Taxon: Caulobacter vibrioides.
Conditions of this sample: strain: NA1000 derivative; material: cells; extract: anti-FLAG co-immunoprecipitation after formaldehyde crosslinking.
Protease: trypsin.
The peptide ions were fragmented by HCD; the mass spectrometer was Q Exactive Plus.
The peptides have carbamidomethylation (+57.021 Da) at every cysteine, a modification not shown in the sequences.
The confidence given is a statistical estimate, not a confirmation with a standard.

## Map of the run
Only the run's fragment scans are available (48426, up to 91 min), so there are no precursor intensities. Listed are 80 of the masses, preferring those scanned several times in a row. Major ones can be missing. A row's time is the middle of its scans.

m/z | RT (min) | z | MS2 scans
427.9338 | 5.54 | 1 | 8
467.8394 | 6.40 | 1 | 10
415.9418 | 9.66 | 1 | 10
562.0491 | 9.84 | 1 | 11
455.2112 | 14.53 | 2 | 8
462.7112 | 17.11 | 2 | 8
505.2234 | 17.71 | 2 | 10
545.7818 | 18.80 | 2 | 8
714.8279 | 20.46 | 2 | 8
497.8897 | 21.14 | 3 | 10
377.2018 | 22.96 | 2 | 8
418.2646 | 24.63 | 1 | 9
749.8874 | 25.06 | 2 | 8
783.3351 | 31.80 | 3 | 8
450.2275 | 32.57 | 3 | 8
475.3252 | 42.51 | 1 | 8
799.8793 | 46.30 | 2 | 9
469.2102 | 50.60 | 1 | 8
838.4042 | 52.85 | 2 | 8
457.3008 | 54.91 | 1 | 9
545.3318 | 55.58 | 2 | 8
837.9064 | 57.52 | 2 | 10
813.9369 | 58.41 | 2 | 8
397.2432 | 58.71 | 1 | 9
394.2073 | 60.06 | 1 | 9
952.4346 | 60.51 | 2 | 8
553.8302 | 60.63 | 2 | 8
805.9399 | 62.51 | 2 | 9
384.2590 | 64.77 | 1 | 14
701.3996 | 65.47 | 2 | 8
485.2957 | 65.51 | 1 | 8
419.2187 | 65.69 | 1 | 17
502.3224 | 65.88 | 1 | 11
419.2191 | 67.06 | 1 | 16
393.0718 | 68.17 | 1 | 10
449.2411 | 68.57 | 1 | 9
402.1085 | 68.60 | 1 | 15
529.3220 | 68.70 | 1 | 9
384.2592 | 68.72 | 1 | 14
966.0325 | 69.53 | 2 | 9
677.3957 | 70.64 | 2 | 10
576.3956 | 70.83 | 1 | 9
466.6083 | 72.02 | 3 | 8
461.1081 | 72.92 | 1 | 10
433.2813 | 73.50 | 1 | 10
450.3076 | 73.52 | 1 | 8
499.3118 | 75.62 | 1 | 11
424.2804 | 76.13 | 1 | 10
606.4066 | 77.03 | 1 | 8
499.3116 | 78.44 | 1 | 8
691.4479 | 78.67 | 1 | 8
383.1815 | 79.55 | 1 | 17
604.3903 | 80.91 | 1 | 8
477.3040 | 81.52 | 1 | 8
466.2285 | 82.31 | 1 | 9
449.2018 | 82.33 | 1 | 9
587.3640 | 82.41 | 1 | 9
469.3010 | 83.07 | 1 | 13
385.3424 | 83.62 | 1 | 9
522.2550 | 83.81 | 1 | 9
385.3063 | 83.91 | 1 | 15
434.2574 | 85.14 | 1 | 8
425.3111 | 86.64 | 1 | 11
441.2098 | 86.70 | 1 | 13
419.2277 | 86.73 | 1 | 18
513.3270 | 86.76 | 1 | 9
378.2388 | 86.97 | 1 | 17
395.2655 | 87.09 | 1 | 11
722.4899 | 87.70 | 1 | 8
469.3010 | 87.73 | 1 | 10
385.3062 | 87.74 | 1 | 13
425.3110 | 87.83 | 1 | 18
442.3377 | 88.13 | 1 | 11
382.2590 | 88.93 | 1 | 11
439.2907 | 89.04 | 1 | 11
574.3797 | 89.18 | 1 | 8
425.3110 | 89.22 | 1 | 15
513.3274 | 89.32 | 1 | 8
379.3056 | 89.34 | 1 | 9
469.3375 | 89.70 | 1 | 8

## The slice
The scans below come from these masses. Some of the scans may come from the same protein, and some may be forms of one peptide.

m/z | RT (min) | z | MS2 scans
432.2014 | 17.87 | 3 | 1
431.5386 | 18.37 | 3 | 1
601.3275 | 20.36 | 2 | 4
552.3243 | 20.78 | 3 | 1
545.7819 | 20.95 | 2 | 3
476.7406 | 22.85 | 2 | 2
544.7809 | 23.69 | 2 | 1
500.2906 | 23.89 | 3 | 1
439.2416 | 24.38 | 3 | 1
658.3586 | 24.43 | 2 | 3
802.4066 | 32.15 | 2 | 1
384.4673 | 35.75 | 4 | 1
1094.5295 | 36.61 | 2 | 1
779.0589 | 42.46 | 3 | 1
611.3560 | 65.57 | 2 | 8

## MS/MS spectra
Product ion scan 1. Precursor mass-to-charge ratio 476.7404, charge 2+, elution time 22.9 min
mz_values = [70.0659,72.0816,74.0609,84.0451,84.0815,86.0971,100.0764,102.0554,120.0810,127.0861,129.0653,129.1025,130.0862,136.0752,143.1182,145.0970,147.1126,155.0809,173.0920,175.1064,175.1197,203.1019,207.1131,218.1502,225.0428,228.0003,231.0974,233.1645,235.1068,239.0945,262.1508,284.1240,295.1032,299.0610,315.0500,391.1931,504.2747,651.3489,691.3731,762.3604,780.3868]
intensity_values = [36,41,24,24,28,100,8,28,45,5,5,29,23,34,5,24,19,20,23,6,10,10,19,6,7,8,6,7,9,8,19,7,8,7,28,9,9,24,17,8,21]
Putative peptide: ATEFLESR - 99%
Peak identities:
| m/z | ion |
|---|---|
| 74.0609 | imm. T |
| 84.0451 | imm. E-H2O |
| 86.0971 | imm. L/I |
| 102.0554 | imm. E |
| 120.0810 | imm. F |
| 145.0970 | a2 |
| 155.0809 | b2-H2O |
| 173.0920 | b2 |
| 175.1197 | y1 |
| 203.1019 | internal-TE-CO |
| 231.0974 | internal-TE |
| 262.1508 | y2 |
| 284.1240 | b3-H2O |
| 391.1931 | y3 |
| 504.2747 | y4 |
| 651.3489 | y5 |
| 780.3868 | y6 |

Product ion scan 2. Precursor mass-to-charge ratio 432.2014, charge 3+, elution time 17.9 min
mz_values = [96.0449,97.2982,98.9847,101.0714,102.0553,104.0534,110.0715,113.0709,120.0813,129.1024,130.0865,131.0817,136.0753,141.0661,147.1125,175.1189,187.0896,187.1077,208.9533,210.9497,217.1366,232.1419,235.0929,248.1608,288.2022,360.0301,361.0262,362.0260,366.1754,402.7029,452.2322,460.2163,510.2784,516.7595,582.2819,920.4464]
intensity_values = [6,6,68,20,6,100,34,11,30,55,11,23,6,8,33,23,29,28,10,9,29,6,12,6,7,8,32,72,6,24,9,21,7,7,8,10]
Putative peptide: MMLDHYQQTK - 99%
Peak identities:
| m/z | ion |
|---|---|
| 101.0714 | imm. Q |
| 104.0534 | imm. M |
| 110.0715 | imm. H |
| 129.1024 | y1-H2O |
| 130.0865 | y1-NH3 |
| 136.0753 | imm. Y |
| 147.1125 | y1 |
| 235.0929 | a2 |
| 248.1608 | y2 |
| 366.1754 | internal-LDH |
| 402.7029 | y6++ |
| 460.2163 | y7++ |
| 516.7595 | y8++ |
| 582.2819 | y9++ |

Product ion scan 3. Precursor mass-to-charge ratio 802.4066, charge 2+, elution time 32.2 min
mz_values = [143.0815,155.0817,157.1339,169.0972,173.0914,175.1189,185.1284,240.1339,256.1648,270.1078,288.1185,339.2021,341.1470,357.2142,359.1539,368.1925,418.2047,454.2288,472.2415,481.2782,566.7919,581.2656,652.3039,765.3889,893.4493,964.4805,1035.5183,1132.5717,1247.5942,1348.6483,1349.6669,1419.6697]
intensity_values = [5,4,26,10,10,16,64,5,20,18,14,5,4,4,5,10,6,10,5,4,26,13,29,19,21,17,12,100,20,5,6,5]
Putative peptide: LAATDPAAQIAYQDR - 99%
Peak identities:
| m/z | ion |
|---|---|
| 143.0815 | internal-AA |
| 155.0817 | internal-AT-H2O |
| 157.1339 | a2 |
| 169.0972 | internal-PA |
| 173.0914 | internal-AT |
| 175.1189 | y1 |
| 185.1284 | b2 |
| 240.1339 | internal-PAA |
| 256.1648 | b3 |
| 270.1078 | internal-ATD-H2O |
| 288.1185 | internal-ATD |
| 339.2021 | b4-H2O |
| 357.2142 | b4 |
| 359.1539 | internal-AATD |
| 368.1925 | internal-PAAQ |
| 418.2047 | y3 |
| 454.2288 | b5-H2O |
| 472.2415 | b5 |
| 481.2782 | internal-PAAQI |
| 566.7919 | y10++ |
| 581.2656 | y4 |
| 652.3039 | y5 |
| 765.3889 | y6 |
| 893.4493 | y7 |
| 964.4805 | y8 |
| 1035.5183 | y9 |
| 1132.5717 | y10 |
| 1247.5942 | y11 |
| 1348.6483 | y12 |
| 1419.6697 | y13 |

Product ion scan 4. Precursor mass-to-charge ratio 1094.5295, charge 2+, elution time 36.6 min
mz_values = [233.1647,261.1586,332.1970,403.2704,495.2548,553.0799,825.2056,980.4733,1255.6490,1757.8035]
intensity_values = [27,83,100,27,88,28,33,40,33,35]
Putative peptide: FLAVEDEEFKNAQTAGGYAK - 90%
Peak identities:
| m/z | ion |
|---|---|
| 233.1647 | a2 |
| 261.1586 | b2 |
| 332.1970 | b3 |
| 495.2548 | y5 |
| 980.4733 | y10 |
| 1255.6490 | y12 |
| 1757.8035 | y16 |

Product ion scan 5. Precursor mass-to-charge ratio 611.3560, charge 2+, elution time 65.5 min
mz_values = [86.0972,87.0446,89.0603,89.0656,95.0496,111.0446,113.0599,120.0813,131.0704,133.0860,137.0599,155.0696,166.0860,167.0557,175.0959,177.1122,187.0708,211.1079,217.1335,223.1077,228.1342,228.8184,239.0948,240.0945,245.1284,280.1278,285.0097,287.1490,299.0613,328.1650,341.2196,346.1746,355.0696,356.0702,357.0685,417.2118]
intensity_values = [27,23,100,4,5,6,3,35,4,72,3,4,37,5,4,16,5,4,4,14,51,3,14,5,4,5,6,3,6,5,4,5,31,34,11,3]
Putative peptide: AGIVKADHALAR - 30%
Peak identities:
| m/z | ion |
|---|---|
| 86.0972 | imm. L/I |
| 341.2196 | b4 |

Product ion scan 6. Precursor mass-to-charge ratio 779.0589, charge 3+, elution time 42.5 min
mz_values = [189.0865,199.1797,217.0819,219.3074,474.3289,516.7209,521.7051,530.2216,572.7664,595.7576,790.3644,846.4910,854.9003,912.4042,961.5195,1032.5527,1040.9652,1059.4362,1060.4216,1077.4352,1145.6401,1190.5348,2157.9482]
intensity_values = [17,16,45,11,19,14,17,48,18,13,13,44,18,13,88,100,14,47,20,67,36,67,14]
Putative peptide: SEETRDSNGTLLADGDTVTLIK - 90%
Peak identities:
| m/z | ion |
|---|---|
| 189.0865 | a2 |
| 217.0819 | b2 |
| 474.3289 | y4 |
| 530.2216 | b10-H2O++ |
| 846.4910 | y8 |
| 961.5195 | y9 |
| 1032.5527 | y10 |
| 1059.4362 | b10-H2O |
| 1060.4216 | b10-NH3 |
| 1077.4352 | b10 |
| 1145.6401 | y11 |
| 1190.5348 | b11 |

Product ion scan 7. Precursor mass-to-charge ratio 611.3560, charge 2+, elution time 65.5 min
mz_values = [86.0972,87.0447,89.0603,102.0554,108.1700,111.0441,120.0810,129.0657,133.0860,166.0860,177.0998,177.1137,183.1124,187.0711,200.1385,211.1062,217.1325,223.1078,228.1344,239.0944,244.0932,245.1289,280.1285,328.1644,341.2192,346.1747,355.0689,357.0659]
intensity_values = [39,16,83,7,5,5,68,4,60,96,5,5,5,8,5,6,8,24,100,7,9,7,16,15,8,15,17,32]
Putative peptide: unassigned

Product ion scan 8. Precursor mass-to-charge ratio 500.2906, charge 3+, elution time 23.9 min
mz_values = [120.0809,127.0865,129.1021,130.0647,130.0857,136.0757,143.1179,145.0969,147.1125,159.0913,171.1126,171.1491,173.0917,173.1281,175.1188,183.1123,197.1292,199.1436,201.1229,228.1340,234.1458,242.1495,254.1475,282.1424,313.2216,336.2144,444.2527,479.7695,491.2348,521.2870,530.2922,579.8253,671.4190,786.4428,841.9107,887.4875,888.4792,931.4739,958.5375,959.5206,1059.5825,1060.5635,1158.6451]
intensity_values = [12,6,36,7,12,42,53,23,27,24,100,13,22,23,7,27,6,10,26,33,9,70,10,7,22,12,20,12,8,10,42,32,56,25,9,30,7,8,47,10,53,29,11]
Putative peptide: LGAVVTATDVRPATK - 99%
Peak identities:
| m/z | ion |
|---|---|
| 129.1021 | y1-H2O |
| 130.0857 | y1-NH3 |
| 143.1179 | a2 |
| 145.0969 | internal-TA-CO |
| 147.1125 | y1 |
| 171.1126 | b2 |
| 171.1491 | internal-VV-CO |
| 173.0917 | internal-TA |
| 173.1281 | internal-VT-CO |
| 183.1123 | internal-VT-H2O |
| 199.1436 | internal-VV |
| 201.1229 | internal-VT |
| 228.1340 | internal-GAV |
| 242.1495 | b3 |
| 336.2144 | y6++ |
| 444.2527 | y8++ |
| 479.7695 | y9++ |
| 521.2870 | y10-H2O++ |
| 530.2922 | y10++ |
| 579.8253 | y11++ |
| 671.4190 | y6 |
| 786.4428 | y7 |
| 887.4875 | y8 |
| 958.5375 | y9 |
| 1059.5825 | y10 |
| 1158.6451 | y11 |

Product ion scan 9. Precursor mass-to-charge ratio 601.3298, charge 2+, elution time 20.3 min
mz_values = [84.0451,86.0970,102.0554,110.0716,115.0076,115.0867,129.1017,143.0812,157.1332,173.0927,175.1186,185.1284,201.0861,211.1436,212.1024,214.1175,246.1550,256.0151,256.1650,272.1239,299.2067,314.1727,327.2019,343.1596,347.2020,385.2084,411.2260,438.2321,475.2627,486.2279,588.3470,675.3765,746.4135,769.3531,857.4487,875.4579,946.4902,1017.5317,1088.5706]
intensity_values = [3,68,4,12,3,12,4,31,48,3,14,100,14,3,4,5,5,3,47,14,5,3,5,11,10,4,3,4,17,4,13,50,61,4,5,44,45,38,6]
Putative peptide: LAAAEASIQTAR - 99%
Peak identities:
| m/z | ion |
|---|---|
| 84.0451 | imm. E-H2O |
| 86.0970 | imm. L/I |
| 102.0554 | imm. E |
| 115.0867 | internal-AA-CO |
| 143.0812 | internal-AA |
| 157.1332 | a2 |
| 173.0927 | internal-TA |
| 175.1186 | y1 |
| 185.1284 | b2 |
| 201.0861 | internal-AE |
| 214.1175 | internal-AAA |
| 246.1550 | y2 |
| 256.1650 | b3 |
| 272.1239 | internal-AAE |
| 299.2067 | a4 |
| 327.2019 | b4 |
| 343.1596 | internal-AAAE |
| 347.2020 | y3 |
| 438.2321 | y8++ |
| 475.2627 | y4 |
| 588.3470 | y5 |
| 675.3765 | y6 |
| 746.4135 | y7 |
| 857.4487 | y8-H2O |
| 875.4579 | y8 |
| 946.4902 | y9 |
| 1017.5317 | y10 |
| 1088.5706 | y11 |

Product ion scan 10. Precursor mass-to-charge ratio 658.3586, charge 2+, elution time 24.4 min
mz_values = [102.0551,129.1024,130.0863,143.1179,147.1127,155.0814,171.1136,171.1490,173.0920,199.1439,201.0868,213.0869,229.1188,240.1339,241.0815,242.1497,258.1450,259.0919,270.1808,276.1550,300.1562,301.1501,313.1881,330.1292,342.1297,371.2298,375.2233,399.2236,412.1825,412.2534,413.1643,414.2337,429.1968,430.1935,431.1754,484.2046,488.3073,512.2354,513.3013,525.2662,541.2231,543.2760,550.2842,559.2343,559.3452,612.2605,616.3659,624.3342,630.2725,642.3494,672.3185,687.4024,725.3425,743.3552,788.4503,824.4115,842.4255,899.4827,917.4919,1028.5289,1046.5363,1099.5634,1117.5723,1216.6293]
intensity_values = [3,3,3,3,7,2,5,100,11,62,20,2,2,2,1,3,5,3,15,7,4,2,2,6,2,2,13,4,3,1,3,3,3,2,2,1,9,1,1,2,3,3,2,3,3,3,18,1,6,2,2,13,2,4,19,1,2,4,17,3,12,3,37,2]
Putative peptide: VVAEETAGAIVEK - 99%
Peak identities:
| m/z | ion |
|---|---|
| 102.0551 | imm. E |
| 129.1024 | y1-H2O |
| 130.0863 | y1-NH3 |
| 143.1179 | internal-VA-CO |
| 147.1127 | y1 |
| 155.0814 | internal-TA-H2O |
| 171.1136 | internal-VA |
| 171.1490 | a2 |
| 173.0920 | internal-TA |
| 199.1439 | b2 |
| 201.0868 | internal-AE |
| 229.1188 | internal-VE |
| 241.0815 | internal-EE-H2O |
| 242.1497 | internal-GAI |
| 258.1450 | y2-H2O |
| 259.0919 | internal-EE |
| 270.1808 | b3 |
| 276.1550 | y2 |
| 300.1562 | internal-VAE |
| 301.1501 | internal-TAGA |
| 313.1881 | internal-AGAI |
| 330.1292 | internal-AEE |
| 371.2298 | a4 |
| 375.2233 | y3 |
| 399.2236 | b4 |
| 429.1968 | internal-VAEE |
| 431.1754 | internal-AEET |
| 488.3073 | y4 |
| 550.2842 | y11-H2O++ |
| 559.3452 | y5 |
| 616.3659 | y6 |
| 687.4024 | y7 |
| 788.4503 | y8 |
| 899.4827 | y9-H2O |
| 917.4919 | y9 |
| 1028.5289 | y10-H2O |
| 1046.5363 | y10 |
| 1099.5634 | y11-H2O |
| 1117.5723 | y11 |

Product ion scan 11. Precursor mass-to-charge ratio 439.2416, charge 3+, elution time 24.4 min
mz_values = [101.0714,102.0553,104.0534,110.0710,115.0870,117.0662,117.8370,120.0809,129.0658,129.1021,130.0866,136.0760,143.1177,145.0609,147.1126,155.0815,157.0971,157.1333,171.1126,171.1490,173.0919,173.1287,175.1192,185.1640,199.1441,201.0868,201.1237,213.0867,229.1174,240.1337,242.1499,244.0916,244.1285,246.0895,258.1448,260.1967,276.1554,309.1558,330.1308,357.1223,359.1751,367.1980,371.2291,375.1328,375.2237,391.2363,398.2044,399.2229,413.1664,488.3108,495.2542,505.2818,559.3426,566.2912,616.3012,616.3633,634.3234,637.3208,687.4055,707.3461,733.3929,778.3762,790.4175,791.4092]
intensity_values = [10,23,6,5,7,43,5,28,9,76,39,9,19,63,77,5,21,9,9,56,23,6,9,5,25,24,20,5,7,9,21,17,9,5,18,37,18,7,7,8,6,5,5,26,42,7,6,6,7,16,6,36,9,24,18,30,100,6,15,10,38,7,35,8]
The same neutral mass as scan 10, at another charge and at about the same time. The peaks in common include scan 10's b4, y1, y2, y3, y4, y5, y6 and y7.
Putative peptide: VVAEETAGAIVEK - 99%
Peak identities:
| m/z | ion |
|---|---|
| 102.0553 | imm. E |
| 129.1021 | y1-H2O |
| 130.0866 | y1-NH3 |
| 147.1126 | y1 |
| 171.1490 | a2 |
| 199.1441 | b2 |
| 242.1499 | internal-GAI |
| 258.1448 | y2-H2O |
| 276.1554 | y2 |
| 330.1308 | internal-AEE |
| 371.2291 | a4 |
| 375.2237 | y3 |
| 399.2229 | b4 |
| 488.3108 | y4 |
| 559.3426 | y5 |
| 616.3633 | y6 |
| 687.4055 | y7 |
Probable co-eluting peptide: SGVENMLK/2 at m/z 439.23, with b2 145.0609, b3 244.1285, y2 260.1967, y3 391.2363, y4 505.2818, y5 634.3234, y6 733.3929, y7 790.4175

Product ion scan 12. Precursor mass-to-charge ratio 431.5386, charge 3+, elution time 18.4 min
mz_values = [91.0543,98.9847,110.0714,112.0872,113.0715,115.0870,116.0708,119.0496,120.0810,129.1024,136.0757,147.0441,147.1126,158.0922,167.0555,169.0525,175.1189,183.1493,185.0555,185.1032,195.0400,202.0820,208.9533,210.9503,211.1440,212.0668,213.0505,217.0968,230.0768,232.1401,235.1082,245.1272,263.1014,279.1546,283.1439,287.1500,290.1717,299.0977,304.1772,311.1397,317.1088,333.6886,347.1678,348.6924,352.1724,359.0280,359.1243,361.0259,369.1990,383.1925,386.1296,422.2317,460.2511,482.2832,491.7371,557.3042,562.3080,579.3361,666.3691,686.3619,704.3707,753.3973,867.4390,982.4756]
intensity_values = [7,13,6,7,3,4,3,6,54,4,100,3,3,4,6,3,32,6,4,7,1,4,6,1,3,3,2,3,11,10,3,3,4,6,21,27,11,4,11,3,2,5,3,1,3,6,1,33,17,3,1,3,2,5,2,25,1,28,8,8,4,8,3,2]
Putative peptide: YFDNSSPIHGR - 99%
Peak identities:
| m/z | ion |
|---|---|
| 110.0714 | imm. H |
| 112.0872 | imm. R-NH3 |
| 120.0810 | imm. F |
| 136.0757 | imm. Y |
| 158.0922 | y1-NH3 |
| 175.1189 | y1 |
| 183.1493 | internal-PI-CO |
| 185.1032 | y3++ |
| 202.0820 | internal-NS |
| 211.1440 | internal-PI |
| 230.0768 | internal-DN |
| 232.1401 | y2 |
| 235.1082 | internal-FD-CO |
| 263.1014 | internal-FD |
| 283.1439 | a2 |
| 290.1717 | y5++ |
| 299.0977 | internal-DNS-H2O |
| 311.1397 | b2 |
| 317.1088 | internal-DNS |
| 333.6886 | y6++ |
| 352.1724 | y3-NH3 |
| 369.1990 | y3 |
| 482.2832 | y4 |
| 491.7371 | y9++ |
| 562.3080 | y5-NH3 |
| 579.3361 | y5 |
| 666.3691 | y6 |
| 753.3973 | y7 |
| 867.4390 | y8 |
| 982.4756 | y9 |

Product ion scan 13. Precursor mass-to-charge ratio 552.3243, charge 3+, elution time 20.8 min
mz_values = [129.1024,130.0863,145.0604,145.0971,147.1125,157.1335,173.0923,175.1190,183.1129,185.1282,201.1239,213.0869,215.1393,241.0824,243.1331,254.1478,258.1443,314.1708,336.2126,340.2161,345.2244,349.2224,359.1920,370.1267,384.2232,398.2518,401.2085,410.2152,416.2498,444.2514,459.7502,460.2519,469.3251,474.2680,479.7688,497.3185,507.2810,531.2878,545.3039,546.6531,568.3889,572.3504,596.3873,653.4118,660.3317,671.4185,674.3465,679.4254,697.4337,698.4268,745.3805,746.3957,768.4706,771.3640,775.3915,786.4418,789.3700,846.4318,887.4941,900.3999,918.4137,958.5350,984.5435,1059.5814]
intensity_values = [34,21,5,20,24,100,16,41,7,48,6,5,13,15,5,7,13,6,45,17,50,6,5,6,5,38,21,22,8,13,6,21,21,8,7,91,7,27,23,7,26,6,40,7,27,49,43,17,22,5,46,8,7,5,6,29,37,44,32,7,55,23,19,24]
Against scan 8, the neutral mass is about 156.10 Da heavier. Shared peaks include scan 8's y6, y6++, y7, y8, y8++, y9, y9++ and y10. Moved by the same mass: that scan's b3 to 398.2518 (b4 here).
Putative peptide: RLGAVVTATDVRPATK - 99%
Peak identities:
| m/z | ion |
|---|---|
| 129.1024 | y1-H2O |
| 130.0863 | y1-NH3 |
| 147.1125 | y1 |
| 336.2126 | y6++ |
| 340.2161 | b7-H2O++ |
| 349.2224 | b7++ |
| 398.2518 | b4 |
| 416.2498 | y4 |
| 444.2514 | y8++ |
| 469.3251 | a5 |
| 479.7688 | y9++ |
| 497.3185 | b5 |
| 546.6531 | precursor-NH3+++ |
| 568.3889 | a6 |
| 572.3504 | y5 |
| 596.3873 | b6 |
| 653.4118 | y6-H2O |
| 671.4185 | y6 |
| 679.4254 | b7-H2O |
| 697.4337 | b7 |
| 768.4706 | b8 |
| 786.4418 | y7 |
| 887.4941 | y8 |
| 958.5350 | y9 |
| 984.5435 | b10 |
| 1059.5814 | y10 |
Probable co-eluting peptide: ALEEEADGLR/2 at m/z 551.77, with y1 175.1190, b2 185.1282, b3 314.1708, y3 345.2244, y4 460.2519, y5 531.2878, y6 660.3317, y7 789.3700, y8 918.4137

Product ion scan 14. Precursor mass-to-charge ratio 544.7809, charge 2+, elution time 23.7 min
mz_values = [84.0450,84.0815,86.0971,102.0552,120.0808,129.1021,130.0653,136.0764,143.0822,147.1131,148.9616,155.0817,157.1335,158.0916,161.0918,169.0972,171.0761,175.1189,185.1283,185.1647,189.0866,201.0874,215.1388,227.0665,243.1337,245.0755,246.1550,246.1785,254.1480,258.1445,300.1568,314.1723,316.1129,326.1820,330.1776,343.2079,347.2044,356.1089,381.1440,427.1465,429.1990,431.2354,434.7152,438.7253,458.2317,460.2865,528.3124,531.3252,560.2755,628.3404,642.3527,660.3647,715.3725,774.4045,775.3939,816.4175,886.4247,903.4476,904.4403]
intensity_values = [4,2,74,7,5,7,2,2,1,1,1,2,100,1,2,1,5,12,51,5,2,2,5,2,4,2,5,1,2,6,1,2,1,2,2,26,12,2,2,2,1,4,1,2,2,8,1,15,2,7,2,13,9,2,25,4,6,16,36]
Putative peptide: ALEDEALTAR - 99%
Peak identities:
| m/z | ion |
|---|---|
| 84.0450 | imm. E-H2O |
| 86.0971 | imm. L/I |
| 102.0552 | imm. E |
| 157.1335 | a2 |
| 158.0916 | y1-NH3 |
| 175.1189 | y1 |
| 185.1283 | b2 |
| 201.0874 | internal-EA |
| 215.1388 | internal-LT |
| 227.0665 | internal-ED-H2O |
| 243.1337 | internal-LE |
| 245.0755 | internal-ED |
| 246.1550 | y2 |
| 314.1723 | b3 |
| 316.1129 | internal-DEA |
| 330.1776 | y3-NH3 |
| 347.2044 | y3 |
| 429.1990 | b4 |
| 460.2865 | y4 |
| 531.3252 | y5 |
| 642.3527 | y6-H2O |
| 660.3647 | y6 |
| 775.3939 | y7 |
| 886.4247 | y8-H2O |
| 904.4403 | y8 |
Probable co-eluting peptide: ALSTSGLDPAR/2 at m/z 544.29, with y3 343.2079, y6 628.3404, y7 715.3725, y8 816.4175, y9 903.4476

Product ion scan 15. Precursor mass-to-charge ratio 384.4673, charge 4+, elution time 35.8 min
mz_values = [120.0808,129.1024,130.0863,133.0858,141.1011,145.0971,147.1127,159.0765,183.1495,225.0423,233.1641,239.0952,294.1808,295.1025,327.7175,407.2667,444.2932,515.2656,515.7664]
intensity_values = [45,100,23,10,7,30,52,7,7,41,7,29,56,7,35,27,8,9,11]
Putative peptide: TAKDALKDADVLFK - 90%
Peak identities:
| m/z | ion |
|---|---|
| 120.0808 | imm. F |
| 129.1024 | y1-H2O |
| 130.0863 | y1-NH3 |
| 145.0971 | a2 |
| 147.1127 | y1 |
| 294.1808 | y2 |
| 407.2667 | y3 |
| 515.2656 | b10++ |
| 515.7664 | b10++ isotope |

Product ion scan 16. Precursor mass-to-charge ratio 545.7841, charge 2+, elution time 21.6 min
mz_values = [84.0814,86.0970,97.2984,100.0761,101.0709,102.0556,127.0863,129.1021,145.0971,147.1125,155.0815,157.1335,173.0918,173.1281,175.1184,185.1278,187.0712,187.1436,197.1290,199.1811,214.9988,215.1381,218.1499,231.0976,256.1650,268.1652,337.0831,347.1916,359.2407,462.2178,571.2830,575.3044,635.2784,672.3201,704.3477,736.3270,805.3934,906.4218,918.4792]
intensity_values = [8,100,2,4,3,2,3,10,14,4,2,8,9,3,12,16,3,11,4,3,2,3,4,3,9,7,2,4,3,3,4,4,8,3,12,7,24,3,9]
Putative peptide: ATITEIDEAK - 99%
Peak identities:
| m/z | ion |
|---|---|
| 84.0814 | imm. K-NH3 |
| 86.0970 | imm. L/I |
| 102.0556 | imm. E |
| 129.1021 | y1-H2O |
| 145.0971 | a2 |
| 147.1125 | y1 |
| 155.0815 | b2-H2O |
| 173.0918 | b2 |
| 187.1436 | internal-TI-CO |
| 197.1290 | internal-TI-H2O |
| 215.1381 | internal-TI |
| 218.1499 | y2 |
| 231.0976 | internal-TE |
| 268.1652 | b3-H2O |
| 347.1916 | y3 |
| 462.2178 | y4 |
| 575.3044 | y5 |
| 704.3477 | y6 |
| 805.3934 | y7 |
| 918.4792 | y8 |

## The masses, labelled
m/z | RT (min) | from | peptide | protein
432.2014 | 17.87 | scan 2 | MMLDHYQQTK | Aldehyde dehydrogenase (A0A0H3CCV8)
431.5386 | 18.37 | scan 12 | YFDNSSPIHGR | Aldehyde dehydrogenase (A0A0H3CCV8)
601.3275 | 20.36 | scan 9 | LAAAEASIQTAR | atpF
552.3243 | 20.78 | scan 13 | RLGAVVTATDVRPATK | NAD(P) transhydrogenase subunit alpha part 1 (A0A0H3CC88)
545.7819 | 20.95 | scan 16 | ATITEIDEAK | 3-hydroxybutyryl-CoA dehydratase (A0A0H3C6G7)
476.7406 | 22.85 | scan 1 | ATEFLESR | Prolyl 4-hydroxylase, alpha subunit (A0A0H3CBT9)
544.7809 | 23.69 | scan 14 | ALEDEALTAR | CCNA_03284
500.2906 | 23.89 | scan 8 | LGAVVTATDVRPATK | NAD(P) transhydrogenase subunit alpha part 1 (A0A0H3CC88)
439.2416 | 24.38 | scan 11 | VVAEETAGAIVEK | atpF
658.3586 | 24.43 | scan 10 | VVAEETAGAIVEK | atpF
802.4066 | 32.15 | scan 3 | LAATDPAAQIAYQDR | ABC transporter permease (A0A0H3C9T8)
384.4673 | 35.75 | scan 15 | TAKDALKDADVLFK | NAD(P) transhydrogenase subunit alpha part 1 (A0A0H3CC88)
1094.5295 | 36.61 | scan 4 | FLAVEDEEFKNAQTAGGYAK | NAD(P) transhydrogenase subunit alpha part 1 (A0A0H3CC88)
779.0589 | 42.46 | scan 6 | SEETRDSNGTLLADGDTVTLIK | Alkylphosphonate utilization operon protein PhnA (A0A0H3CBE6)
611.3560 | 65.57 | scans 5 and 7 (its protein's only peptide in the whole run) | AGIVKADHALAR (only a guess) | oppA, if the peptide is right (rests on one peptide)

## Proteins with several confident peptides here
- Scans 2 and 12: 2 peptides of Aldehyde dehydrogenase (CCNA_03695, A0A0H3CCV8). These scans cover residues 35-45 and 483-492 of its 506 residues.
- Scans 4, 8, 13 and 15: 4 peptides of NAD(P) transhydrogenase subunit alpha part 1 (CCNA_03414, A0A0H3CC88). These scans cover residues 63-76, 191-206 and 216-235 of its 380 residues.
- Scans 9, 10 and 11: 2 peptides of ATP synthase subunit b (atpF, A0A0H3C3F7). These scans cover residues 129-140 and 149-161 of its 177 residues.